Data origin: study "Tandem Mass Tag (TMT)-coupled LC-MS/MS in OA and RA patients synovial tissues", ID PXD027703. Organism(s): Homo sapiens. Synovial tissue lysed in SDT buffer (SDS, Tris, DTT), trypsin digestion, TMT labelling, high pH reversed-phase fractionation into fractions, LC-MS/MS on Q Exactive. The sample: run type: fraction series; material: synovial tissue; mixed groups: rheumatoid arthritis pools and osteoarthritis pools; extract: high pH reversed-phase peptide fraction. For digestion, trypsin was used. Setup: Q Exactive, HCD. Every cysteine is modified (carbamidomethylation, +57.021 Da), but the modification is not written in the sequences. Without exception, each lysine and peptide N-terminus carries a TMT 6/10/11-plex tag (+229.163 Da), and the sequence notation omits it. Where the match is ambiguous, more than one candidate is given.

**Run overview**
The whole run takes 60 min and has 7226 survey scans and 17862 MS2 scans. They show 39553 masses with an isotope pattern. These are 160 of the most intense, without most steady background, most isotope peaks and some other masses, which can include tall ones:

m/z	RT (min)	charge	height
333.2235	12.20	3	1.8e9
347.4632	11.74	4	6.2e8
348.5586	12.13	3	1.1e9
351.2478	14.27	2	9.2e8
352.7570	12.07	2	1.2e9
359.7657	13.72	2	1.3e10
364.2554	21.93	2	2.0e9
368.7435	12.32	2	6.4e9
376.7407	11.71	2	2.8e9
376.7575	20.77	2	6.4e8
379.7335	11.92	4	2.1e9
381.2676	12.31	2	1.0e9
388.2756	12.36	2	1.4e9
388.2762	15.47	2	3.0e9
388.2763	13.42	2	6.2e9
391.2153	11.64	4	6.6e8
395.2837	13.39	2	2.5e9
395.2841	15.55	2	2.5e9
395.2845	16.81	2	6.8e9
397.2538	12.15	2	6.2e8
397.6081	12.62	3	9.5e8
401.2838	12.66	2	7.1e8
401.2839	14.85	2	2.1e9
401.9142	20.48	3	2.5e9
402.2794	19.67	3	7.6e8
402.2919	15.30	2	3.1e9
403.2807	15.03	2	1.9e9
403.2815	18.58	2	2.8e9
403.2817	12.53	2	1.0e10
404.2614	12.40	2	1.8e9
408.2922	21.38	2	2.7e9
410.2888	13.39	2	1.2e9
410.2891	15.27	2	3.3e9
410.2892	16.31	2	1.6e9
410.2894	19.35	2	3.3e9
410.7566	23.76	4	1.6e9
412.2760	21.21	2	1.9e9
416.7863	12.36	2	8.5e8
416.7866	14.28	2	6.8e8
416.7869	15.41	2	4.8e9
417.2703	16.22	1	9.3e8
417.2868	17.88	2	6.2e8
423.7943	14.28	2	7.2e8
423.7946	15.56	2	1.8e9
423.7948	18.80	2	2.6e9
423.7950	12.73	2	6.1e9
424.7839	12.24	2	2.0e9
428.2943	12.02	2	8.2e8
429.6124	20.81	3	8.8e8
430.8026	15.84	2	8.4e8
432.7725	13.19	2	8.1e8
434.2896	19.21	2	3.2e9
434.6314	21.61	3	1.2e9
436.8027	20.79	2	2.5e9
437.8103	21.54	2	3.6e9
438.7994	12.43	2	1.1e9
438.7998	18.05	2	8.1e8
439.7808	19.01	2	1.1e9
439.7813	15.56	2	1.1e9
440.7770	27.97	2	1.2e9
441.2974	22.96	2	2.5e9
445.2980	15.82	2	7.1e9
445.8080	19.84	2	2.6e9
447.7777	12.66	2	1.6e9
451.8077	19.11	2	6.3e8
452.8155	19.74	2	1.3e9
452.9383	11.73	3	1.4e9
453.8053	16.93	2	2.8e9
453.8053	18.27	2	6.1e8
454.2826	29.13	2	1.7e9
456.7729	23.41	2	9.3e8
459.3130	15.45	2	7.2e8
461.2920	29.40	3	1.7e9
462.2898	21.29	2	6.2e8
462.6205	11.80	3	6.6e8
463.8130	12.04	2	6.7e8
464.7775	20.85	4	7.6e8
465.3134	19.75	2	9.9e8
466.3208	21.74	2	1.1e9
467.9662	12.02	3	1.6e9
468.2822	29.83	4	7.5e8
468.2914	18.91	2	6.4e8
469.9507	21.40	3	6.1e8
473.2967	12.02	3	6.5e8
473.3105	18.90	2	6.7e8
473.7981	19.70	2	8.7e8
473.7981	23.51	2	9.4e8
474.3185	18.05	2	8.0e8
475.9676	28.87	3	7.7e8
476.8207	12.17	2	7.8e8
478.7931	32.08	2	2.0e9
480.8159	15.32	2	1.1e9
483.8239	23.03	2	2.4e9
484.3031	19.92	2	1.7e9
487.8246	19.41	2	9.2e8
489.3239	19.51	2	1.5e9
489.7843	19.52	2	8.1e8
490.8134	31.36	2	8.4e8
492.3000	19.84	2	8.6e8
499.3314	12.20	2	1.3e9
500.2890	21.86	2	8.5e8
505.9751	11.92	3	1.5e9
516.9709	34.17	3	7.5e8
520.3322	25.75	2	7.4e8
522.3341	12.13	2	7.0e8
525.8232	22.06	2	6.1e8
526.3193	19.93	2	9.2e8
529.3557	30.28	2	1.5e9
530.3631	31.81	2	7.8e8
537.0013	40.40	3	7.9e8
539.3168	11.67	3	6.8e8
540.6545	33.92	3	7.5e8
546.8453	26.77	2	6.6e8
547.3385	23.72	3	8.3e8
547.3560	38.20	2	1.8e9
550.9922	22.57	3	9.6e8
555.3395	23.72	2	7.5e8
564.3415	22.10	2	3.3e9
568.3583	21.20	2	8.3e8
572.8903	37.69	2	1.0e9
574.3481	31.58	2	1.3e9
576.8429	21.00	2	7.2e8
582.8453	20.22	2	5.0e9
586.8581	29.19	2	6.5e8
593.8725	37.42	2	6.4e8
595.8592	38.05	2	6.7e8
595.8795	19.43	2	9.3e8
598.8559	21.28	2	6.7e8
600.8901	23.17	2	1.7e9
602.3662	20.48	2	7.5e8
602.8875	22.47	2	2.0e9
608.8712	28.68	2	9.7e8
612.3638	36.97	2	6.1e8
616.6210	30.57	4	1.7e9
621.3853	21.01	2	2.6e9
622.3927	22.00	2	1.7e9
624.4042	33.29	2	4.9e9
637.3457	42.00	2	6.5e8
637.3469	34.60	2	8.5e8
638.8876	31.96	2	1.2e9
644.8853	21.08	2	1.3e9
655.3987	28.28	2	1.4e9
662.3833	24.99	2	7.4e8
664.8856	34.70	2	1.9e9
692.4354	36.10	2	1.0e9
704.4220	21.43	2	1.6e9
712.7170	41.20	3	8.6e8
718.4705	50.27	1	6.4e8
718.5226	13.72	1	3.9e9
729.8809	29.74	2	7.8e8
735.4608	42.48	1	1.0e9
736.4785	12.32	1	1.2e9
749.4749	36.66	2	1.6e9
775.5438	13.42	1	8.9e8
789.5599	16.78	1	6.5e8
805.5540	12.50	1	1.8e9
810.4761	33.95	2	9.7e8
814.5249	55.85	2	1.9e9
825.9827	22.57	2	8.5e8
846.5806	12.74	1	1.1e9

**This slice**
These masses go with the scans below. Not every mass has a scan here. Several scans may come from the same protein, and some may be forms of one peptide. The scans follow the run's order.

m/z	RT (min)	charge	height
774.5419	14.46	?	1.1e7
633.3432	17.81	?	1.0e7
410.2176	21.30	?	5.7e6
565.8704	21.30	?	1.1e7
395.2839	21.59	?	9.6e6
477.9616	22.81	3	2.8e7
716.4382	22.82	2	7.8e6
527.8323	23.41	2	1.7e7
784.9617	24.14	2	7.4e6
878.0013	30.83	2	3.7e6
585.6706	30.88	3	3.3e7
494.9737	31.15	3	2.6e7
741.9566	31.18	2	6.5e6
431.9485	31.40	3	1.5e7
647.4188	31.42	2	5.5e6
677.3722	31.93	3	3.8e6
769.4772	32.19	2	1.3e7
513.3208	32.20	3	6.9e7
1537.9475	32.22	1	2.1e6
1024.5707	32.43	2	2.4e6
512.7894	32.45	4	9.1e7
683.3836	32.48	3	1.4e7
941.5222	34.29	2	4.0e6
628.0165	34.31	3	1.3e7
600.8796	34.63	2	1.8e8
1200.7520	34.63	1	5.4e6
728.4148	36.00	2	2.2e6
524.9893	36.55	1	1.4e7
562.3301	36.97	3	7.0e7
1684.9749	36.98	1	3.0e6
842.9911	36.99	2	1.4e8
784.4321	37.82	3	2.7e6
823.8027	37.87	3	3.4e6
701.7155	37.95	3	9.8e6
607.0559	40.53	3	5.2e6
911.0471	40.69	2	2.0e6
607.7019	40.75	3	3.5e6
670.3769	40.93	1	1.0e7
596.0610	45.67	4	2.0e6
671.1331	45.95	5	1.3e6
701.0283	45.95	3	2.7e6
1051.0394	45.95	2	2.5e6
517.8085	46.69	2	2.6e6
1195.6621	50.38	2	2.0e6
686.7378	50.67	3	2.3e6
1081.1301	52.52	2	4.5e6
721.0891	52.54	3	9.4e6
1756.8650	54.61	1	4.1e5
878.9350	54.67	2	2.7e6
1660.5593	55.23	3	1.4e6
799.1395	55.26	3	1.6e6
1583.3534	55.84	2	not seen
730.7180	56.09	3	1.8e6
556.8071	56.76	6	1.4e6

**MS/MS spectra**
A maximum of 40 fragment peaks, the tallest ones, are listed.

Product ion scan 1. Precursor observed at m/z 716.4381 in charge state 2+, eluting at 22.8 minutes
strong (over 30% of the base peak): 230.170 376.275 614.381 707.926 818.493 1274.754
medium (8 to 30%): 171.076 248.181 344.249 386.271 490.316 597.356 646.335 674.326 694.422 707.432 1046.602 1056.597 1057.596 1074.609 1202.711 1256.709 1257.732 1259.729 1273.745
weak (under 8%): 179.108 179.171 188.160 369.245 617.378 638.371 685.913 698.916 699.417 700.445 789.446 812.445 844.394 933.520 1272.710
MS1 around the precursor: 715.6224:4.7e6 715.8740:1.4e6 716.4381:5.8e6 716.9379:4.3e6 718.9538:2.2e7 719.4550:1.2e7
Fragment matches: 376.275 (y1 +K) | 490.316 (y2 +N) | 818.493 (y5 +TNL) | 933.520 (y6 +D) | 1046.602 (y7 +I) | 386.271 (b1 +R) | 614.381 (b3 +ID) | 1056.597 (b7) | 597.356 (b3-NH3) | 812.445 (b5-NH3) | 707.432 (precursor-H2O++) | 707.926 (precursor-NH3++) | 230.170 (intact tag) | 1057.596 (b7 13C)
Proposed peptide: RIDTNLNK
How sure: secure, 99%
Source protein: Succinate dehydrogenase [ubiquinone] iron-sulfur subunit, mitochondrial (SDHB, P21912)

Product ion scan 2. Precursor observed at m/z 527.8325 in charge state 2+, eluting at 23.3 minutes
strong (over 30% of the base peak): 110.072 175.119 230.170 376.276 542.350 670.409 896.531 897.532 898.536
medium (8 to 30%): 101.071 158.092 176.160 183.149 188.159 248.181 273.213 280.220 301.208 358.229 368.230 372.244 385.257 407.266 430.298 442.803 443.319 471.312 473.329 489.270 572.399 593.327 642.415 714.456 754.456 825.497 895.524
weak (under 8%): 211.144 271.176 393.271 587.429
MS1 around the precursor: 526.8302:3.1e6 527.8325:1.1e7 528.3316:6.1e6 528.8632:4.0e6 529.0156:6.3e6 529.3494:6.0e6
Fragment matches: 175.119 (y1 +R) | 385.257 (y3 +PL) | 754.456 (y7) | 301.208 (b1 +A) | 358.229 (b2 +G) | 471.312 (b3 +L) | 542.350 (b4 +A) | 670.409 (b5 +Q) | 158.092 (y1-NH3) | 271.176 (y2-NH3) | 368.230 (y3-NH3) | 273.213 (a1) | 443.319 (a3) | 642.415 (a5) | 101.071 (imm. Q) | 230.170 (intact tag)
Proposed peptide: AGLAQPLR
How sure: secure, 99%
Source protein: IgG receptor FcRn large subunit p51 (FCGRT, P55899)

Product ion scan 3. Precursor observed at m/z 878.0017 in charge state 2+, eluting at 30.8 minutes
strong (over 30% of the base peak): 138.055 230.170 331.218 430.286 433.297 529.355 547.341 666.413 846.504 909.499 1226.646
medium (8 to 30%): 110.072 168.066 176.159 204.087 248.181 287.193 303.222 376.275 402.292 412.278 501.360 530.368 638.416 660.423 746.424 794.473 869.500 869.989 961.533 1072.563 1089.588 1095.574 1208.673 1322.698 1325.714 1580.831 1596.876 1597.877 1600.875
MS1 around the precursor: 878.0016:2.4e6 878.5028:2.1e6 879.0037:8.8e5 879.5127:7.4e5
Fragment matches: 376.275 (y1 +K) | 433.297 (y2 +G) | 547.341 (y3 +N) | 660.423 (y4 +L) | 846.504 (y5 +W) | 961.533 (y6 +D) | 1089.588 (y7 +Q) | 1226.646 (y8 +H) | 1325.714 (y9 +V) | 331.218 (b1 +T) | 430.286 (b2 +V) | 529.355 (b3 +V) | 666.413 (b4 +H) | 794.473 (b5 +Q) | 909.499 (b6 +D) | 1095.574 (b7 +W) | 1322.698 (b9 +LN) | 1072.563 (y7-NH3) | 412.278 (b2-H2O) | 303.222 (a1) | 402.292 (a2) | 501.360 (a3) | 638.416 (a4) | 110.072 (imm. H) | 230.170 (intact tag)
Proposed peptide: TVVHQDWLNGK
How sure: secure, 99%
Source protein: Immunoglobulin heavy constant gamma 2 (IGHG2, P01859)

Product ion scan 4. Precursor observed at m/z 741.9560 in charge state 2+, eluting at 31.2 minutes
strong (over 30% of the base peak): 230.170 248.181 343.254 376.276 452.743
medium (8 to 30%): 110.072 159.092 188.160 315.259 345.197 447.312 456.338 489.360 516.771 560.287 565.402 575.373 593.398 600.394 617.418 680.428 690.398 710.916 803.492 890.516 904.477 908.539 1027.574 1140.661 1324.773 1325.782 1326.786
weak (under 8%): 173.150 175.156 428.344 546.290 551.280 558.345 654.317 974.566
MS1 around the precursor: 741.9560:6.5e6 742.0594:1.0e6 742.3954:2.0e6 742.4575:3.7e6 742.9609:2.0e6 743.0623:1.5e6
Fragment matches: 376.276 (y1 +K) | 447.312 (y2 +A) | 575.373 (y3 +Q) | 690.398 (y4 +D) | 890.516 (y6 +SL) | 1027.574 (y7 +H) | 1140.661 (y8 +L) | 343.254 (b1 +L) | 456.338 (b2 +L) | 593.398 (b3 +H) | 680.428 (b4 +S) | 908.539 (b6 +LD) | 558.345 (y3-NH3) | 315.259 (a1) | 428.344 (a2) | 565.402 (a3) | 110.072 (imm. H) | 230.170 (intact tag)
Proposed peptide: LLHSLDQAK
How sure: secure, 99%
Source protein: Laminin subunit alpha-5 (LAMA5, O15230)

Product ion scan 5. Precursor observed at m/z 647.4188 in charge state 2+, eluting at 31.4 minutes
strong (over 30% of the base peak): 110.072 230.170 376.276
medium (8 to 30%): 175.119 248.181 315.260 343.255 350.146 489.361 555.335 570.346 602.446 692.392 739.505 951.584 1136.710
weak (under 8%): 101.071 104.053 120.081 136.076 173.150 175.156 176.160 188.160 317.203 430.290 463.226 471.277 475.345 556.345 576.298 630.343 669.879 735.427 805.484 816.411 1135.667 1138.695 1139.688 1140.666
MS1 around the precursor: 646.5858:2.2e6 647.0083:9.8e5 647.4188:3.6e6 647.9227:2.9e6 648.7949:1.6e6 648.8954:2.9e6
Fragment matches: 376.276 (y1 +K) | 489.361 (y2 +I) | 602.446 (y3 +L) | 739.505 (y4 +H) | 951.584 (y6 +PD) | 343.255 (b1 +L) | 555.335 (b3 +PD) | 692.392 (b4 +H) | 805.484 (b5 +L) | 315.260 (a1) | 350.146 (internal PDH) | 110.072 (imm. H) | 230.170 (intact tag)
Proposed peptide: LPDHLIK
How sure: probable, 95%
Source protein: Lysosomal acid lipase/cholesteryl ester hydrolase (LIPA, P38571)

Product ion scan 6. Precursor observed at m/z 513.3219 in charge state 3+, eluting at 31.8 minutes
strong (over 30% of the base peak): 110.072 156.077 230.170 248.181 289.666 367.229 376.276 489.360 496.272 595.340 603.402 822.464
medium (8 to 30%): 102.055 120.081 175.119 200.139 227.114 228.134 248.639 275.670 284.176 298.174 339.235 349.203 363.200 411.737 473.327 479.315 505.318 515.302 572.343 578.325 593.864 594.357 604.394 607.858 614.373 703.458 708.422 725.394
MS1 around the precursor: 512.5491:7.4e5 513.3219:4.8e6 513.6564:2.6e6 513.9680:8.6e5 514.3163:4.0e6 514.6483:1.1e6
Fragment matches: 376.276 (y1 +K) | 489.360 (y2 +L) | 603.402 (y3 +N) | 367.229 (b1 +H) | 496.272 (b2 +E) | 248.639 (b2++) | 595.340 (b3 +V) | 298.174 (b3++) | 708.422 (b4 +I) | 822.464 (b5 +N) | 411.737 (b5++) | 339.235 (a1) | 200.139 (internal IN-CO) | 228.134 (internal IN) | 102.055 (imm. E) | 110.072 (imm. H) | 230.170 (intact tag)
Proposed peptide: HEVININLK
How sure: secure, 99%
Source protein: Glutathione S-transferase omega-1 (GSTO1, P78417)

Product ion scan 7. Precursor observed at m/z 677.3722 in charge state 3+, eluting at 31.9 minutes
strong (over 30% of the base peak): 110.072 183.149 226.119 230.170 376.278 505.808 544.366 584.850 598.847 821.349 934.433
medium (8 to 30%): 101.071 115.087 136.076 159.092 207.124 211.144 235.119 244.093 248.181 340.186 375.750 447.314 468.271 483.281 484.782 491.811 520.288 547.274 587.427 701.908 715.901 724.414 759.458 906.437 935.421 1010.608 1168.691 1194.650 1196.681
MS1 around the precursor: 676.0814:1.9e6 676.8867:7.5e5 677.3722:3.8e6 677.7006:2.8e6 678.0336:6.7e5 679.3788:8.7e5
Fragment matches: nothing assigned
Proposed peptide: unassigned

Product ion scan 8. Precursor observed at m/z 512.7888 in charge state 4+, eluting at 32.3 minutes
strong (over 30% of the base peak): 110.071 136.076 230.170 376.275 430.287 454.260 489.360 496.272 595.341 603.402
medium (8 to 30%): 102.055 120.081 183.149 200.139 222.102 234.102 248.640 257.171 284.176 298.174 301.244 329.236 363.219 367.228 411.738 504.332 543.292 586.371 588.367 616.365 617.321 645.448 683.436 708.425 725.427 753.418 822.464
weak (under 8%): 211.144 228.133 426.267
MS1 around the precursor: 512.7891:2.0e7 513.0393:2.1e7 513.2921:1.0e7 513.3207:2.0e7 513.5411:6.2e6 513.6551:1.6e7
Fragment matches: 376.275 (y1 +K) | 257.171 (y2++ +H) | 683.436 (y4 +GL) | 543.292 (y8++) | 329.236 (b1 +V) | 430.287 (b2 +T) | 616.365 (b3 +W) | 753.418 (b4 +H) | 301.244 (a1) | 588.367 (a3) | 725.427 (a4) | 298.174 (internal PLS) | 102.055 (imm. E) | 110.071 (imm. H) | 230.170 (intact tag)
Proposed peptide: VTWHPLSADEGLHK
How sure: secure, 99%
Source protein: Collagen alpha-1(XIV) chain (COL14A1, Q05707)
Looks chimeric with: HEVININLK (3+), giving 489.360 (y2) | 496.272 (b2) | 595.341 (b3) | 603.402 (y3) | 708.425 (b4) | 822.464 (b5)

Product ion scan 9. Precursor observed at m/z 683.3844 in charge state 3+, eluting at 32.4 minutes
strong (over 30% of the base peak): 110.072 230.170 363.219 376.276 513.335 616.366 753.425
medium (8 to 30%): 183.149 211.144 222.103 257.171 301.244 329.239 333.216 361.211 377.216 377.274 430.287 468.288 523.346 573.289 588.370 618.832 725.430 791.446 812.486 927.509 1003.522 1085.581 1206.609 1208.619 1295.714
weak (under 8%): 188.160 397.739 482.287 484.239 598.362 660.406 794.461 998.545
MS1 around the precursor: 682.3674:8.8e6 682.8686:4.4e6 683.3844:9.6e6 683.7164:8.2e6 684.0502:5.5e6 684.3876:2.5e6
Same neutral mass as scan 8, at another charge and at about the same time. Recurring here: scan 8's b1, b2, b3, b4, y1 and y2++.
Fragment matches: 376.276 (y1 +K) | 513.335 (y2 +H) | 257.171 (y2++) | 812.486 (y5 +EGL) | 927.509 (y6 +D) | 998.545 (y7 +A) | 1085.581 (y8 +S) | 1295.714 (y10 +PL) | 329.239 (b1 +V) | 430.287 (b2 +T) | 616.366 (b3 +W) | 753.425 (b4 +H) | 377.216 (b4++) | 482.287 (b6++ +PL) | 618.832 (b9++ +SAD) | 397.739 (y5-H2O++) | 301.244 (a1) | 588.370 (a3) | 725.430 (a4) | 183.149 (internal PL-CO) | 211.144 (internal PL) | 484.239 (internal PLSAD) | 110.072 (imm. H) | 230.170 (intact tag)
Proposed peptide: VTWHPLSADEGLHK
How sure: secure, 99%
Source protein: Collagen alpha-1(XIV) chain (COL14A1, Q05707)
Looks chimeric with: MPDMHFK (2+), giving 523.346 (y2) | 573.289 (b3) | 660.406 (y3) | 791.446 (y4) | 1003.522 (y6)

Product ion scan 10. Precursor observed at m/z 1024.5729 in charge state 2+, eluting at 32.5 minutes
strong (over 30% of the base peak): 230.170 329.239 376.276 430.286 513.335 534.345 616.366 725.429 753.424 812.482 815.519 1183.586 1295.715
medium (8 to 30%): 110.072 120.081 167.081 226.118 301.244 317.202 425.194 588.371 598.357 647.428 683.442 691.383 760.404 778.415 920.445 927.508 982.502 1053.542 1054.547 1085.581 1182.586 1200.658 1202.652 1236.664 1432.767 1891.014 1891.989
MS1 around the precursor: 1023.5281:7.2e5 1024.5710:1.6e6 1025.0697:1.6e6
The same neutral mass as scan 9, at another charge and at about the same time. Shared peaks include scan 9's b3, b4, y1, y2, y5, y6, y8 and y10.
Fragment matches: 376.276 (y1 +K) | 513.335 (y2 +H) | 683.442 (y4 +GL) | 812.482 (y5 +E) | 927.508 (y6 +D) | 1085.581 (y8 +SA) | 1295.715 (y10 +PL) | 1432.767 (y11 +H) | 329.239 (b1 +V) | 430.286 (b2 +T) | 616.366 (b3 +W) | 753.424 (b4 +H) | 1236.664 (b9) | 598.357 (b3-H2O) | 301.244 (a1) | 588.371 (a3) | 725.429 (a4) | 425.194 (internal TWH) | 110.072 (imm. H) | 230.170 (intact tag)
Proposed peptide: VTWHPLSADEGLHK
How sure: secure, 99%
Source protein: Collagen alpha-1(XIV) chain (COL14A1, Q05707)

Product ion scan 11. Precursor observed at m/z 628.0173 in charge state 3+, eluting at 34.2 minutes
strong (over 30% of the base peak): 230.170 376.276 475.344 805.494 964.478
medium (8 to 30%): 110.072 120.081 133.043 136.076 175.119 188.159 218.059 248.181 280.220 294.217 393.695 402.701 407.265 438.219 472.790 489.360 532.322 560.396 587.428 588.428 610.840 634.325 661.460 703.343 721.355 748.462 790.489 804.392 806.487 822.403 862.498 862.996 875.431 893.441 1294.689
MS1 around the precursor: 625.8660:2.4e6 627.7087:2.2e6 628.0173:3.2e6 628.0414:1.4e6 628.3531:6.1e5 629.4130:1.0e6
Fragment matches: 376.276 (y1 +K) | 475.344 (y2 +V) | 588.428 (y3 +L) | 748.462 (y4 +C) | 634.325 (b4) | 721.355 (b5 +S) | 822.403 (b6 +T) | 893.441 (b7 +A) | 964.478 (b8 +A) | 703.343 (b5-H2O) | 804.392 (b6-H2O) | 875.431 (b7-H2O) | 218.059 (internal GC) | 133.043 (imm. C(cam)) | 230.170 (intact tag)
Proposed peptide: STSESTAALGCLVK
How sure: secure, 99%
Source protein: Immunoglobulin heavy constant gamma 2 (IGHG2, P01859) (or a close relative)

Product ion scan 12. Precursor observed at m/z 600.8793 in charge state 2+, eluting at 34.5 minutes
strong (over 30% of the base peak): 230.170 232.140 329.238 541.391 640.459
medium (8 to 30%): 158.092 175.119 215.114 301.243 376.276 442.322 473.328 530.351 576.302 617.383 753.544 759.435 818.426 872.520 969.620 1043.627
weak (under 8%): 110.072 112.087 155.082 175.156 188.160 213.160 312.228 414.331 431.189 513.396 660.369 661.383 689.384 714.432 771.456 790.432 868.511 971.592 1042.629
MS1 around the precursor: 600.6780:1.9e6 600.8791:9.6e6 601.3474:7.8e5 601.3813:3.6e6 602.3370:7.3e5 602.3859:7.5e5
Fragment matches: 175.119 (y1 +R) | 232.140 (y2 +G) | 660.369 (y6) | 759.435 (y7 +V) | 872.520 (y8 +I) | 329.238 (b1 +V) | 442.322 (b2 +I) | 541.391 (b3 +V) | 640.459 (b4 +V) | 753.544 (b5 +I) | 969.620 (b7 +TD) | 158.092 (y1-NH3) | 215.114 (y2-NH3) | 431.189 (y4-NH3) | 301.243 (a1) | 414.331 (a2) | 513.396 (a3) | 213.160 (internal IV) | 312.228 (internal IVV) | 112.087 (imm. R-NH3) | 230.170 (intact tag)
Proposed peptide: VIVVITDGR
How sure: secure, 99%
Source protein: Collagen alpha-1(XIV) chain (COL14A1, Q05707)
Looks chimeric with: VSCLEIPGPSGPK (3+), giving 376.276 (y1) | 473.328 (y2) | 530.351 (y3) | 576.302 (b3) | 617.383 (y4) | 689.384 (b4) | 714.432 (y5) | 771.456 (y6) | 818.426 (b5) | 868.511 (y7)

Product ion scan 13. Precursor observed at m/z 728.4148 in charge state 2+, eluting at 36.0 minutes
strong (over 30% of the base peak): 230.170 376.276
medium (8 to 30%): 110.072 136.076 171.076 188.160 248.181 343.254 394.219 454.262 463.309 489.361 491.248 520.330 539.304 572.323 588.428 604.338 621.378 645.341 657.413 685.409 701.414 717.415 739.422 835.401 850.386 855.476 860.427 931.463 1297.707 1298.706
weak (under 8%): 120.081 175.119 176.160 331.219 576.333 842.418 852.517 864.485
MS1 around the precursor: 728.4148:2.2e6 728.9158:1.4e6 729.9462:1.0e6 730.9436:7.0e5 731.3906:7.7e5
Fragment matches: 376.276 (y1 +K) | 463.309 (y2 +S) | 739.422 (y4 +FE) | 331.219 (b1 +T) | 491.248 (b2 +C) | 604.338 (b3 +I) | 717.415 (b4 +L) | 864.485 (b5 +F) | 576.333 (a3) | 120.081 (imm. F) | 230.170 (intact tag)
Proposed peptide: TCILFESK
How sure: secure, 99%
Source protein: E3 ubiquitin-protein ligase DTX3L (DTX3L, Q8TDB6)

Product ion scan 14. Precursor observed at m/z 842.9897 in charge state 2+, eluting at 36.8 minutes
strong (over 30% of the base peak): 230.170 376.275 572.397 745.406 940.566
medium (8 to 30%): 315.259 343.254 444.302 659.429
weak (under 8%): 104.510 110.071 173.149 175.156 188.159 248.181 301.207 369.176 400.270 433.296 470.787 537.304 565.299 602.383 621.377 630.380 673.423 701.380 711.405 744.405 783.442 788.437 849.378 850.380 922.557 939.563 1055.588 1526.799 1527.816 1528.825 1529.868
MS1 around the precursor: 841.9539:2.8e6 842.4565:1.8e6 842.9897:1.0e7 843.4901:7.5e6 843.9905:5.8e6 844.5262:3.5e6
Fragment matches: 376.275 (y1 +K) | 572.397 (y3 +PV) | 659.429 (y4 +S) | 940.566 (y7 +PPS) | 470.787 (y7++) | 1055.588 (y8 +D) | 343.254 (b1 +I) | 444.302 (b2 +T) | 630.380 (b3 +W) | 745.406 (b4 +D) | 922.557 (y7-H2O) | 315.259 (a1) | 602.383 (a3) | 369.176 (internal PPSS) | 565.299 (internal PPSSPV) | 230.170 (intact tag)
Proposed peptide: ITWDPPSSPVK
How sure: secure, 99%
Source protein: Collagen alpha-1(XIV) chain (COL14A1, Q05707)

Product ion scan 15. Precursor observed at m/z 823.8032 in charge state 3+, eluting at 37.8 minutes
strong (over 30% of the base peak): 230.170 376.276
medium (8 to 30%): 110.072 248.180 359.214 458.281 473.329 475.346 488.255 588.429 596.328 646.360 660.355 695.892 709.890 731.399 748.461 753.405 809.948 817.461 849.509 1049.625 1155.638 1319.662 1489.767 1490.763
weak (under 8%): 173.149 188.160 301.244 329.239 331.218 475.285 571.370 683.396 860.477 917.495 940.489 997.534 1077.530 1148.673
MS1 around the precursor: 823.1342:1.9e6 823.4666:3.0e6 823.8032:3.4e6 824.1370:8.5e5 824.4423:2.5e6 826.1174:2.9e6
Fragment matches: 376.276 (y1 +K) | 475.346 (y2 +V) | 588.429 (y3 +L) | 748.461 (y4 +C) | 849.509 (y5 +T) | 1049.625 (y7 +SL) | 359.214 (b1 +E) | 488.255 (b2 +E) | 596.328 (b6++) | 660.355 (b7++ +Q) | 709.890 (b8++ +V) | 753.405 (b9++ +S) | 809.948 (b10++ +L) | 860.477 (b11++ +T) | 940.489 (b12++ +C) | 331.218 (a1) | 817.461 (precursor-NH3+++) | 230.170 (intact tag)
Proposed peptide: EEMTKNQVSLTCLVK isolated at M+2
How sure: secure, 99%
Source protein: Immunoglobulin heavy constant gamma 2 (IGHG2, P01859) (or a close relative)

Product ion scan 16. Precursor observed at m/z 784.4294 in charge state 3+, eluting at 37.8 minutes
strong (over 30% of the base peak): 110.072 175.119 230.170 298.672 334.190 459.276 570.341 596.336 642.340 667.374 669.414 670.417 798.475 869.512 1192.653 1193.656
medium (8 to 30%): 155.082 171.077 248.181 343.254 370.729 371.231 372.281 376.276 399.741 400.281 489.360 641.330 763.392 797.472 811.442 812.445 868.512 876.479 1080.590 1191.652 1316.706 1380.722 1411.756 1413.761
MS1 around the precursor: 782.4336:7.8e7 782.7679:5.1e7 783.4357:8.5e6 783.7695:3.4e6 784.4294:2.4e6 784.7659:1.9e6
Fragment matches: 175.119 (y1 +R) | 763.392 (y7) | 876.479 (y8 +I) | 1316.706 (y12) | 1413.761 (y13 +P) | 459.276 (b3 +ASA) | 596.336 (b4 +H) | 298.672 (b4++) | 667.374 (b5 +A) | 334.190 (b5++) | 110.072 (imm. H) | 230.170 (intact tag)
Proposed peptide: ASAHAITGPPTELITSEVTAR
How sure: probable, 90%
Source protein: Collagen alpha-1(XIV) chain (COL14A1, Q05707)

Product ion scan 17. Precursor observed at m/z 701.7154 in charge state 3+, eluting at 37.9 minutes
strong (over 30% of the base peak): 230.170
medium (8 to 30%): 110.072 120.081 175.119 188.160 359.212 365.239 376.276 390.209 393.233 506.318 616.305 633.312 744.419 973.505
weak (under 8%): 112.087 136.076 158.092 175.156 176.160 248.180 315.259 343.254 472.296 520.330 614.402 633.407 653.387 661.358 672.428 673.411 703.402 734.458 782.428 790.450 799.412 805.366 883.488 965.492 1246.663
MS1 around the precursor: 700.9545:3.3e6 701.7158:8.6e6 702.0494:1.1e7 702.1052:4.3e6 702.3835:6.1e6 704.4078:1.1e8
Fragment matches: 175.119 (y1 +R) | 390.209 (y4 +AGS) | 616.305 (y6 +PE) | 661.358 (y10++) | 799.412 (y12++ +FE) | 393.233 (b1 +Y) | 506.318 (b2 +I) | 653.387 (b3 +F) | 782.428 (b4 +E) | 744.419 (b8++) | 158.092 (y1-NH3) | 965.492 (b6-H2O) | 365.239 (a1) | 112.087 (imm. R-NH3) | 120.081 (imm. F) | 136.076 (imm. Y) | 230.170 (intact tag)
Proposed peptide: YIFENSFKPEAGSR
How sure: secure, 99%
Source protein: Collagen alpha-1(XIV) chain (COL14A1, Q05707)

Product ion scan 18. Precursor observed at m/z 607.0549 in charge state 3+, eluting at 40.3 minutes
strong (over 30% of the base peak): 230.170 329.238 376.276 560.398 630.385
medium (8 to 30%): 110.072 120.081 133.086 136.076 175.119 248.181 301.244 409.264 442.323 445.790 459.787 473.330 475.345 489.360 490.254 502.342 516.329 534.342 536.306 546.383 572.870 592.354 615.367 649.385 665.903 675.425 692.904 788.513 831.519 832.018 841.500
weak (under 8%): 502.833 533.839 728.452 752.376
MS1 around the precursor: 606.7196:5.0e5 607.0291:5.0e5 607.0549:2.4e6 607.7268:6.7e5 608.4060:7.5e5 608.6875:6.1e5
Fragment matches: 376.276 (y1 +K) | 489.360 (y2 +I) | 560.398 (y3 +A) | 675.425 (y4 +D) | 788.513 (y5 +L) | 409.264 (b3++ +TKE) | 459.787 (b4++ +T) | 516.329 (b5++ +L) | 572.870 (b6++ +L) | 630.385 (b7++ +D) | 665.903 (b8++ +A) | 230.170 (intact tag)
Proposed peptide: TKETLLDAIK
How sure: secure, 99%
Source protein: Collagen alpha-1(XIV) chain (COL14A1, Q05707)

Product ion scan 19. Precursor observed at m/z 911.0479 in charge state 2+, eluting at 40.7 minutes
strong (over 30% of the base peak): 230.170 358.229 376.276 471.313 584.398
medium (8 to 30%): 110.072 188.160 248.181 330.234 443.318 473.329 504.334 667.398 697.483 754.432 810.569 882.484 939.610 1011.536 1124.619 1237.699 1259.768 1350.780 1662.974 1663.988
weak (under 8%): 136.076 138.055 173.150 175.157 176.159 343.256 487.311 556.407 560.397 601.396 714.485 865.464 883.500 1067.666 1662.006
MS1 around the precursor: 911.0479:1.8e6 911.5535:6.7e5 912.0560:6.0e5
Fragment matches: 376.276 (y1 +K) | 504.334 (y2 +Q) | 667.398 (y3 +Y) | 754.432 (y4 +S) | 882.484 (y5 +Q) | 1011.536 (y6 +E) | 1124.619 (y7 +L) | 1237.699 (y8 +L) | 1350.780 (y9 +I) | 358.229 (b1 +Q) | 471.313 (b2 +I) | 584.398 (b3 +I) | 697.483 (b4 +L) | 810.569 (b5 +L) | 939.610 (b6 +E) | 1067.666 (b7 +Q) | 487.311 (y2-NH3) | 865.464 (y5-NH3) | 330.234 (a1) | 443.318 (a2) | 556.407 (a3) | 136.076 (imm. Y) | 230.170 (intact tag)
Proposed peptide: QIILLEQSYQK
How sure: secure, 99%
Source protein: Intermembrane lipid transfer protein VPS13C (VPS13C, Q709C8)

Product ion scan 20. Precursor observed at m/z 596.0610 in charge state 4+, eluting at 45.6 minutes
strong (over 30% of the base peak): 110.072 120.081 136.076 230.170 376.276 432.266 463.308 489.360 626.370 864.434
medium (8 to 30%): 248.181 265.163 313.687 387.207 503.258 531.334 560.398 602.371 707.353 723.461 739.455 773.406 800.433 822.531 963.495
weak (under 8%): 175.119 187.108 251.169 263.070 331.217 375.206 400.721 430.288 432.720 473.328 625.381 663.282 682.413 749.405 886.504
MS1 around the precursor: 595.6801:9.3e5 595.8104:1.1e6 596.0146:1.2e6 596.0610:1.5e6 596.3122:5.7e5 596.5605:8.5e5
Fragment matches: 376.276 (y1 +K) | 463.308 (y2 +S) | 313.687 (y3++ +Y) | 739.455 (y4 +L) | 331.217 (b1 +T) | 432.266 (b2 +T) | 626.370 (b4 +PP) | 773.406 (b5 +M[Oxidation]) | 120.081 (imm. F) | 136.076 (imm. Y) | 230.170 (intact tag)
Proposed peptide: TTPPM[Oxidation]LDSDGSFFLYSK isolated at M+1
How sure: favoured, 65%
Other contenders: TTPP[Oxidation]MLDSDGSFFLYSK isolated at M+1 (outside chance, 25%); TTP[Oxidation]PMLDSDGSFFLYSK isolated at M+1 (outside chance, 10%)
Source protein: Immunoglobulin heavy constant gamma 2 (IGHG2, P01859) (or a close relative)

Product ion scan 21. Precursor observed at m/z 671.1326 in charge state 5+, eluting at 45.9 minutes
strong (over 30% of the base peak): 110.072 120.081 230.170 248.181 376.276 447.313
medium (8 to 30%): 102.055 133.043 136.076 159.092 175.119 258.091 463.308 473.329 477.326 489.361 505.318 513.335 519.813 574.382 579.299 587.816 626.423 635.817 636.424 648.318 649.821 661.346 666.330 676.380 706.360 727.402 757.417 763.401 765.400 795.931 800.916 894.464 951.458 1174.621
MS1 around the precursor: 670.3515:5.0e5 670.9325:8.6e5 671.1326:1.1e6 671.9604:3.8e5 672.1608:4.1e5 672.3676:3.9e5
Fragment matches: 376.276 (y1 +K) | 513.335 (y2 +H) | 626.423 (y3 +L) | 1174.621 (y7) | 587.816 (y7++) | 661.346 (y8++ +F) | 579.299 (b3 +DFS) | 666.330 (b4 +S) | 765.400 (b5 +V) | 951.458 (b7 +EG) | 648.318 (b4-H2O) | 258.091 (internal PC) | 102.055 (imm. E) | 110.072 (imm. H) | 120.081 (imm. F) | 133.043 (imm. C(cam)) | 136.076 (imm. Y) | 230.170 (intact tag)
Proposed peptide: DFSSVEGVSMEP[Oxidation]GTFNVFPCYQLHK isolated at M+2
How sure: favoured, 75%
Other contenders: DFSSVEGVSM[Oxidation]EPGTFNVFPCYQLHK isolated at M+2 (outside chance, 15%)
Source protein: Collagen alpha-1(XIV) chain (COL14A1, Q05707)

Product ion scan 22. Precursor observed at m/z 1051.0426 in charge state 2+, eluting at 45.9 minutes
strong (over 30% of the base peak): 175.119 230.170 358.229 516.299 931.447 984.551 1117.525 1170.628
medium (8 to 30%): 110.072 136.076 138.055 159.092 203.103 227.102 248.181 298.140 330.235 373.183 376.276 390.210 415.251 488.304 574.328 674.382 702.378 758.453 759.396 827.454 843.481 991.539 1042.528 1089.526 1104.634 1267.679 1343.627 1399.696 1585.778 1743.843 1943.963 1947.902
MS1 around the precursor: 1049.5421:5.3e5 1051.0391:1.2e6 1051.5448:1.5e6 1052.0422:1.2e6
Fragment matches: 175.119 (y1 +R) | 390.210 (y3 +SQ) | 574.328 (y5 +AI) | 758.453 (y7 +AL) | 984.551 (y9 +PE) | 1170.628 (y10 +W) | 1399.696 (y13 +GGD) | 1585.778 (y14 +W) | 1743.843 (y16 +GT) | 358.229 (b1 +Q) | 415.251 (b2 +G) | 516.299 (b3 +T) | 702.378 (b4 +W) | 759.396 (b5 +G) | 931.447 (b7 +GD) | 1117.525 (b8 +W) | 1343.627 (b10 +PE) | 373.183 (y3-NH3) | 330.235 (a1) | 488.304 (a3) | 674.382 (a4) | 1089.526 (a8) | 1042.528 (precursor-NH3++) | 227.102 (internal PE) | 298.140 (internal PEA) | 159.092 (imm. W) | 230.170 (intact tag)
Proposed peptide: QGTWGGDWPEALAISQR
How sure: secure, 99%
Source protein: IgG receptor FcRn large subunit p51 (FCGRT, P55899)

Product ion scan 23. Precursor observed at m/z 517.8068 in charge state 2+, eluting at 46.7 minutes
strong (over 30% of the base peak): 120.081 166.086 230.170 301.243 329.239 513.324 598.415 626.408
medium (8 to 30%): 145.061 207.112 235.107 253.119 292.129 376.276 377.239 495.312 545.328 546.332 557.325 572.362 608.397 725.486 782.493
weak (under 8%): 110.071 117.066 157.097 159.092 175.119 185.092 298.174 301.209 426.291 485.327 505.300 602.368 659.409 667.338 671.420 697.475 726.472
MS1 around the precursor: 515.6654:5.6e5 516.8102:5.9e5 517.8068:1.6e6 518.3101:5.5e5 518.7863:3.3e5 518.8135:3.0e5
Fragment matches: 166.086 (y1 +F) | 253.119 (y2 +S) | 329.239 (b1 +V) | 426.291 (b2 +P) | 513.324 (b3 +S) | 626.408 (b4 +L) | 782.493 (b6 +VG) | 235.107 (y2-H2O) | 292.129 (y3-H2O) | 495.312 (b3-H2O) | 608.397 (b4-H2O) | 301.243 (a1) | 485.327 (a3) | 598.415 (a4) | 117.066 (internal GS-CO) | 145.061 (internal GS) | 157.097 (internal VG) | 185.092 (internal PS) | 298.174 (internal PSL) | 120.081 (imm. F) | 230.170 (intact tag)
Proposed peptide: VPSLVGSF
How sure: secure, 99%
Source protein: Glutathione S-transferase omega-1 (GSTO1, P78417)

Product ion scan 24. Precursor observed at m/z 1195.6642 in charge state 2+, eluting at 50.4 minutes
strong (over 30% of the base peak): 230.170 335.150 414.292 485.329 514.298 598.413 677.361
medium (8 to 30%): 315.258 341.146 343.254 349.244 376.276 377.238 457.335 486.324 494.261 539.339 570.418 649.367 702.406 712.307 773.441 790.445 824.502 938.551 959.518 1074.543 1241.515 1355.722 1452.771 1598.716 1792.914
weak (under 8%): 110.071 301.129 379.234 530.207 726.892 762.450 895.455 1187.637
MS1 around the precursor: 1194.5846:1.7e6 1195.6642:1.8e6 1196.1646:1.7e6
Fragment matches: 376.276 (y1 +K) | 539.339 (y2 +Y) | 702.406 (y3 +Y) | 773.441 (y4 +A) | 959.518 (y5 +W) | 1074.543 (y6 +D) | 1187.637 (y7 +I) | 1355.722 (y9 +PA) | 1452.771 (y10 +P) | 726.892 (y10++) | 1792.914 (y13 +PEN) | 343.254 (b1 +L) | 414.292 (b2 +A) | 485.329 (b3 +A) | 598.413 (b4 +L) | 824.502 (b6 +PE) | 938.551 (b7 +N) | 315.258 (a1) | 457.335 (a3) | 570.418 (a4) | 341.146 (internal PEN) | 379.234 (internal PPAI) | 494.261 (internal PPAID) | 230.170 (intact tag)
Proposed peptide: LAALPENPPAIDWAYYK
How sure: secure, 99%
Source protein: ATP synthase peripheral stalk subunit d, mitochondrial (ATP5PD, O75947)
Looks chimeric with: FHYLPFLPSTEDVYDCR (2+), giving 335.150 (y2) | 514.298 (b2) | 677.361 (b3) | 712.307 (y5) | 790.445 (b4) | 1241.515 (y10) | 1598.716 (y13)

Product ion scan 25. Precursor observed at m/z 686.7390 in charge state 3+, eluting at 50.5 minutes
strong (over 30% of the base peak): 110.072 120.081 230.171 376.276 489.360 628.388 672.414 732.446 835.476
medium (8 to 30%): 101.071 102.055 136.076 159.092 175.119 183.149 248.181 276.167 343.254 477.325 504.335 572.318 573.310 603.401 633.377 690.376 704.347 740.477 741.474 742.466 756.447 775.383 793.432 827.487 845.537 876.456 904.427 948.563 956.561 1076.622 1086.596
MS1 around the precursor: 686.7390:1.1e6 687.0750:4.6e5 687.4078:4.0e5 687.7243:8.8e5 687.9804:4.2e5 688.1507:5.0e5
Fragment matches: 376.276 (y1 +K) | 504.335 (y2 +Q) | 633.377 (y3 +E) | 732.446 (y4 +V) | 845.537 (y5 +I) | 343.254 (b1 +I) | 672.414 (b4 +TVE) | 835.476 (b5 +Y) | 948.563 (b6 +L) | 1076.622 (b7 +Q) | 101.071 (imm. Q) | 102.055 (imm. E) | 110.072 (imm. H) | 136.076 (imm. Y) | 230.171 (intact tag)
Proposed peptide: ITVEYLQHIVEQK
How sure: secure, 99%
Source protein: E3 ubiquitin-protein ligase RNF213 (RNF213, Q63HN8)

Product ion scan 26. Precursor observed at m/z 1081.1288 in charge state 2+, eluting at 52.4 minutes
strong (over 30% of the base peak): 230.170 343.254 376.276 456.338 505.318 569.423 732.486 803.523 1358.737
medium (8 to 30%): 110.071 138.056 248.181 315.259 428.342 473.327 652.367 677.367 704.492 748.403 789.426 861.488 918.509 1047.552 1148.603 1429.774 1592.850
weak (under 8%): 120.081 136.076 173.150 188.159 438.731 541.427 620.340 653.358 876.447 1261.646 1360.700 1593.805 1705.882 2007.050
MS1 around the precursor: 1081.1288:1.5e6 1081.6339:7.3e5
Fragment matches: 376.276 (y1 +K) | 505.318 (y2 +E) | 620.340 (y3 +D) | 677.367 (y4 +G) | 748.403 (y5 +A) | 861.488 (y6 +L) | 918.509 (y7 +G) | 1047.552 (y8 +E) | 1148.603 (y9 +T) | 1358.737 (y11 +PL) | 1429.774 (y12 +A) | 1592.850 (y13 +Y) | 343.254 (b1 +L) | 456.338 (b2 +I) | 569.423 (b3 +L) | 732.486 (b4 +Y) | 803.523 (b5 +A) | 315.259 (a1) | 428.342 (a2) | 541.427 (a3) | 704.492 (a4) | 136.076 (imm. Y) | 230.170 (intact tag)
Proposed peptide: LILYAPLTEGLAGDEK
How sure: secure, 99%
Source protein: Collagen alpha-1(XIV) chain (COL14A1, Q05707)

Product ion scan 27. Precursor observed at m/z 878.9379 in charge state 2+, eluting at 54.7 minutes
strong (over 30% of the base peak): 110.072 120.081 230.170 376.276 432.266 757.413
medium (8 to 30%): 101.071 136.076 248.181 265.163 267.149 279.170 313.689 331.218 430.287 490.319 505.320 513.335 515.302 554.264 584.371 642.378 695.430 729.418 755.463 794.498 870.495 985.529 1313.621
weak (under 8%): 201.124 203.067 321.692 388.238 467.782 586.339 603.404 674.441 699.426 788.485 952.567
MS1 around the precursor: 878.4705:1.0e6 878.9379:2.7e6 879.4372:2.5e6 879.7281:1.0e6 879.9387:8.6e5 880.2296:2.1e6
Fragment matches: 279.170 (y2 +FL) | 331.218 (b1 +T) | 432.266 (b2 +T) | 757.413 (b5 +PPM) | 870.495 (b6 +L) | 985.529 (b7 +D) | 1313.621 (b11-H2O) | 729.418 (a5) | 554.264 (internal PPMLD) | 120.081 (imm. F) | 230.170 (intact tag)
Proposed peptide: TTPPMLDSDGSFFL
How sure: probable, 90%
Source protein: Immunoglobulin heavy constant gamma 2 (IGHG2, P01859) (or a close relative)

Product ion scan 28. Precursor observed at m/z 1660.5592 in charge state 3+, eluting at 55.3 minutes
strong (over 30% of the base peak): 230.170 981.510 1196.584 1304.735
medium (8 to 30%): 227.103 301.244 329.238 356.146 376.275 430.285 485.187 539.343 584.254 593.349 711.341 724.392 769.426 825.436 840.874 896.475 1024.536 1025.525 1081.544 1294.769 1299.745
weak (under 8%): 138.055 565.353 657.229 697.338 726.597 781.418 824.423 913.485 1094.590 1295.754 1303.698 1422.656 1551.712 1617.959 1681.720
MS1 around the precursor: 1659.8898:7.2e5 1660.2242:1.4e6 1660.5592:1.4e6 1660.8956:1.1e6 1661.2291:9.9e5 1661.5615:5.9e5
Fragment matches: 376.275 (y1 +K) | 539.343 (y2 +Y) | 769.426 (y4 +TE) | 981.510 (y6 +PD) | 1094.590 (y7 +L) | 1304.735 (y9 +PL) | 1299.745 (y19++) | 329.238 (b1 +V) | 430.285 (b2 +T) | 593.349 (b3 +Y) | 724.392 (b4 +M) | 825.436 (b5 +T) | 896.475 (b6 +A) | 1024.536 (b7 +Q) | 1081.544 (b8 +G) | 1196.584 (b9 +D) | 1422.656 (b11 +PE) | 1551.712 (b12 +E) | 301.244 (a1) | 565.353 (a3) | 227.103 (internal PE) | 356.146 (internal PEE) | 485.187 (internal PEEE) | 584.254 (internal PEEEV) | 697.338 (internal PEEEVI) | 230.170 (intact tag)
Proposed peptide: VTYMTAQGDPEEEVIGTVMVPGSQNNLLLKPLLPDTEYK isolated at M+2
How sure: probable, 90%
Source protein: Collagen alpha-1(XIV) chain (COL14A1, Q05707)

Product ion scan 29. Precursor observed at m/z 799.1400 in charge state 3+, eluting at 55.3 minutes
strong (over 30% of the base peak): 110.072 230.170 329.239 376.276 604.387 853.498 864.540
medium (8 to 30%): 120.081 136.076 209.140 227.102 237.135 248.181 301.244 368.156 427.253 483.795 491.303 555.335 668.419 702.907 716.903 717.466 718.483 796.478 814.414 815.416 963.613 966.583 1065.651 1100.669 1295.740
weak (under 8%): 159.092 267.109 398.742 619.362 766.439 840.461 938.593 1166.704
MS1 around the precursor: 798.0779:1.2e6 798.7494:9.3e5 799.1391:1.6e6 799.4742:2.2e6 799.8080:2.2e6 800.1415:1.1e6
Fragment matches: 376.276 (y1 +K) | 491.303 (y2 +D) | 604.387 (y3 +L) | 717.466 (y4 +L) | 864.540 (y5 +F) | 963.613 (y6 +V) | 1100.669 (y7 +H) | 329.239 (b1 +V) | 555.335 (b3 +PE) | 668.419 (b4 +L) | 796.478 (b5 +Q) | 853.498 (b6 +G) | 966.583 (b7 +L) | 1065.651 (b8 +V) | 1166.704 (b9 +T) | 1295.740 (b10 +E) | 716.903 (b11++ +H) | 766.439 (b12++ +V) | 301.244 (a1) | 938.593 (a7) | 209.140 (internal HV-CO) | 227.102 (internal PE) | 237.135 (internal HV) | 267.109 (internal EH) | 368.156 (internal TEH) | 110.072 (imm. H) | 120.081 (imm. F) | 230.170 (intact tag)
Proposed peptide: VPELQGLVTEHVFLLDK
How sure: secure, 99%
Source protein: E3 ubiquitin-protein ligase RNF213 (RNF213, Q63HN8)

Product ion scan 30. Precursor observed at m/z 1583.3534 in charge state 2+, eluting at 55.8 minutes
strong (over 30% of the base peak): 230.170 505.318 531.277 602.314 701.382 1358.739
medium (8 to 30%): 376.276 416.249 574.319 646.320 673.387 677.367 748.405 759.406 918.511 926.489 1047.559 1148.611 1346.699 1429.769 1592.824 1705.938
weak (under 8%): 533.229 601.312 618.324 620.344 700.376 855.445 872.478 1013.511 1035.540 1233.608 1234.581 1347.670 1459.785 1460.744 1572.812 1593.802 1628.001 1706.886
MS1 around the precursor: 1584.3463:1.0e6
Fragment matches: 376.276 (y1 +K) | 505.318 (y2 +E) | 620.344 (y3 +D) | 677.367 (y4 +G) | 748.405 (y5 +A) | 918.511 (y7 +GL) | 1047.559 (y8 +E) | 1148.611 (y9 +T) | 1358.739 (y11 +PL) | 1429.769 (y12 +A) | 1592.824 (y13 +Y) | 1705.938 (y14 +L) | 416.249 (b1 +W) | 531.277 (b2 +D) | 602.314 (b3 +A) | 701.382 (b4 +V) | 855.445 (b6 +PG) | 926.489 (b7 +A) | 1013.511 (b8 +S) | 1233.608 (b10 +GY) | 1346.699 (b11 +L) | 1459.785 (b12 +I) | 574.319 (a3) | 673.387 (a4) | 230.170 (intact tag)
Proposed peptide: WDAVPGASGYLILYAPLTEGLAGDEK isolated at M+1
How sure: secure, 99%
Source protein: Collagen alpha-1(XIV) chain (COL14A1, Q05707)

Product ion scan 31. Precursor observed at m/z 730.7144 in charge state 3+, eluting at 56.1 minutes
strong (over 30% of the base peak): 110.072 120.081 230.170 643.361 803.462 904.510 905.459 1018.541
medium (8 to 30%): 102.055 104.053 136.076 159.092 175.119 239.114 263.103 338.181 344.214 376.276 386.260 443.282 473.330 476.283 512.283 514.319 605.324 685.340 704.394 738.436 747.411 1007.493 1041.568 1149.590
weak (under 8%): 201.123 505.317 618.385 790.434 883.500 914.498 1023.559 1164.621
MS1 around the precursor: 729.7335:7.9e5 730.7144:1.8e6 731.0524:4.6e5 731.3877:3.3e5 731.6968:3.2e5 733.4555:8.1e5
Fragment matches: 175.119 (y1 +R) | 476.283 (y4 +SLT) | 605.324 (y5 +E) | 704.394 (y6 +V) | 803.462 (y7 +V) | 904.510 (y8 +T) | 1041.568 (y9 +H) | 344.214 (b1 +N) | 443.282 (b2 +V) | 514.319 (b3 +A) | 643.361 (b4 +E) | 790.434 (b5 +F) | 905.459 (b6 +D) | 1018.541 (b7 +L) | 1149.590 (b8 +M) | 1023.559 (y9-H2O) | 512.283 (y9-H2O++) | 685.340 (b10-H2O++) | 201.123 (internal TV) | 239.114 (internal HT) | 263.103 (internal FD) | 338.181 (internal HTV) | 102.055 (imm. E) | 104.053 (imm. M) | 110.072 (imm. H) | 120.081 (imm. F) | 230.170 (intact tag)
Proposed peptide: NVAEFDLMHTVVESLTR
How sure: probable, 90%
Source protein: Collagen alpha-1(XIV) chain (COL14A1, Q05707)

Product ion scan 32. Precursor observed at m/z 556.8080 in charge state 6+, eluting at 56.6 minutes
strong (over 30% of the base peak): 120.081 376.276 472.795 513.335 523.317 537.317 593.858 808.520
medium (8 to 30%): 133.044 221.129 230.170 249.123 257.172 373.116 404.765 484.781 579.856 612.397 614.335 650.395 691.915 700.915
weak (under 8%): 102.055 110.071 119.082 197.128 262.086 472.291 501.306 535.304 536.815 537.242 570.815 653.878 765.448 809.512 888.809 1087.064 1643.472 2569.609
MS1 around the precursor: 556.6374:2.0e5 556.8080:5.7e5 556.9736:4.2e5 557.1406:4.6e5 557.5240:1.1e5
Fragment matches: 376.276 (y1 +K) | 513.335 (y2 +H) | 257.172 (y2++) | 612.397 (y3 +V) | 808.520 (y5 +PV) | 404.765 (y5++) | 484.781 (y6++ +C) | 535.304 (y7++ +T) | 570.815 (y8++ +A) | 614.335 (y9++ +S) | 472.795 (b4++) | 537.317 (b5++ +E) | 593.858 (b6++ +L) | 650.395 (b7++ +I) | 700.915 (b8++ +T) | 691.915 (b8-H2O++) | 765.448 (b9-H2O++) | 197.128 (internal PV) | 221.129 (internal TF-CO) | 249.123 (internal TF) | 262.086 (internal TC) | 102.055 (imm. E) | 110.071 (imm. H) | 120.081 (imm. F) | 133.044 (imm. C(cam)) | 230.170 (intact tag)
Proposed peptide: KIEDELITFVCETASATCPVVHK isolated at M+1
How sure: secure, 99%
Source protein: Collagen alpha-1(XIV) chain (COL14A1, Q05707)

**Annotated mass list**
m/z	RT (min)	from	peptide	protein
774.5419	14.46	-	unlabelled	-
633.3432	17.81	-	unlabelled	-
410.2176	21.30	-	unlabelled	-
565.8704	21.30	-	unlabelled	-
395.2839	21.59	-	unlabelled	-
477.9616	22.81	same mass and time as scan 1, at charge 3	RIDTNLNK	SDHB
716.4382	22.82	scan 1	RIDTNLNK	SDHB
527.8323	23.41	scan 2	AGLAQPLR	FCGRT
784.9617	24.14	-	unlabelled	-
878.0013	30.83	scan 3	TVVHQDWLNGK	IGHG2
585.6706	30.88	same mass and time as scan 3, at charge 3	TVVHQDWLNGK	IGHG2
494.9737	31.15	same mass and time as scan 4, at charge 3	LLHSLDQAK	LAMA5
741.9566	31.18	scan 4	LLHSLDQAK	LAMA5
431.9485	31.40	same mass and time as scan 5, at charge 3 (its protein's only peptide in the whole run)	LPDHLIK	LIPA (rests on one peptide)
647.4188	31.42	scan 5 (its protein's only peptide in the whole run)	LPDHLIK	LIPA (rests on one peptide)
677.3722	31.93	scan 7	unlabelled	-
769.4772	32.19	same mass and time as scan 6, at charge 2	HEVININLK	GSTO1
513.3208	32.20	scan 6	HEVININLK	GSTO1
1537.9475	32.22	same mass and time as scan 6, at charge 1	HEVININLK	GSTO1
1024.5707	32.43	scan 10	VTWHPLSADEGLHK	COL14A1
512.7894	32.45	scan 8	VTWHPLSADEGLHK	COL14A1
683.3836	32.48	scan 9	VTWHPLSADEGLHK	COL14A1
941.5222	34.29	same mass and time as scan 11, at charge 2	STSESTAALGCLVK	IGHG2 (or a close relative)
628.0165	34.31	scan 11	STSESTAALGCLVK	IGHG2 (or a close relative)
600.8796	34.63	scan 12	VIVVITDGR	COL14A1
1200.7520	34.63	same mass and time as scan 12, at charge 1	VIVVITDGR	COL14A1
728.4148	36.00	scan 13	TCILFESK	DTX3L
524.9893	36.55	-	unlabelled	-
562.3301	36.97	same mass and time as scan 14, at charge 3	ITWDPPSSPVK	COL14A1
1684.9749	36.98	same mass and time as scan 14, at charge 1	ITWDPPSSPVK	COL14A1
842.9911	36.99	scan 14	ITWDPPSSPVK	COL14A1
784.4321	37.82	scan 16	ASAHAITGPPTELITSEVTAR	COL14A1
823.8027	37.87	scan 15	EEMTKNQVSLTCLVK isolated at M+2	IGHG2 (or a close relative)
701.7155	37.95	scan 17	YIFENSFKPEAGSR	COL14A1
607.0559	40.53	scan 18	TKETLLDAIK	COL14A1
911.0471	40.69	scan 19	QIILLEQSYQK	VPS13C
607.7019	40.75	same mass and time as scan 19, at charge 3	QIILLEQSYQK	VPS13C
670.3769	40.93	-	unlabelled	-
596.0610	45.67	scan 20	TTPPM[Oxidation]LDSDGSFFLYSK isolated at M+1 (site uncertain)	IGHG2 (or a close relative)
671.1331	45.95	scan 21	DFSSVEGVSMEP[Oxidation]GTFNVFPCYQLHK isolated at M+2 (site uncertain)	COL14A1
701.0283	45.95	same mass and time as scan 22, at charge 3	QGTWGGDWPEALAISQR	FCGRT
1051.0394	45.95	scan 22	QGTWGGDWPEALAISQR	FCGRT
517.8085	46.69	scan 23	VPSLVGSF	GSTO1
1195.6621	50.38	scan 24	LAALPENPPAIDWAYYK	ATP5PD
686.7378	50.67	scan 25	ITVEYLQHIVEQK	RNF213
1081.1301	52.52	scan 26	LILYAPLTEGLAGDEK	COL14A1
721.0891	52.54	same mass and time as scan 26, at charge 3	LILYAPLTEGLAGDEK	COL14A1
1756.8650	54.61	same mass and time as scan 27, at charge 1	TTPPMLDSDGSFFL	IGHG2 (or a close relative)
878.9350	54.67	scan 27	TTPPMLDSDGSFFL	IGHG2 (or a close relative)
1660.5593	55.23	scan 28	VTYMTAQGDPEEEVIGTVMVPGSQNNLLLKPLLPDTEYK isolated at M+2	COL14A1
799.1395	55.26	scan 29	VPELQGLVTEHVFLLDK	RNF213
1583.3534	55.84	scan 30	WDAVPGASGYLILYAPLTEGLAGDEK isolated at M+1	COL14A1
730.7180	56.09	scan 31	NVAEFDLMHTVVESLTR	COL14A1
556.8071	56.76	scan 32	KIEDELITFVCETASATCPVVHK isolated at M+1	COL14A1

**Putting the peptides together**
- Scans 2 and 22: 2 peptides of IgG receptor FcRn large subunit p51 (FCGRT, P55899). These scans cover residues 147-163 and 280-287 of its 365 residues.
- Scans 3, 11, 15, 20 and 27: 5 peptides of Immunoglobulin heavy constant gamma 2 (IGHG2, P01859). These scans cover residues 17-30, 186-196, 235-249 and 272-288 of its 395 residues. 4 of the peptides could also come from a close relative.
- Scans 6 and 23: 2 peptides of Glutathione S-transferase omega-1 (GSTO1, P78417). These scans cover residues 49-57 and 123-130 of its 241 residues.
- Scans 8, 9, 10, 12, 14, 16, 17, 18, 21, 26, 28, 30, 31 and 32: 12 peptides of Collagen alpha-1(XIV) chain (COL14A1, Q05707). These scans cover residues 243-256, 316-332, 347-367, 463-488, 642-655, 767-805, 847-857, 1092-1101, 1137-1145, 1200-1222 and 1242-1266 of its 1796 residues.
- Scans 25 and 29: 2 peptides of E3 ubiquitin-protein ligase RNF213 (RNF213, Q63HN8). These scans cover residues 3941-3957 and 4747-4759 of its 5207 residues.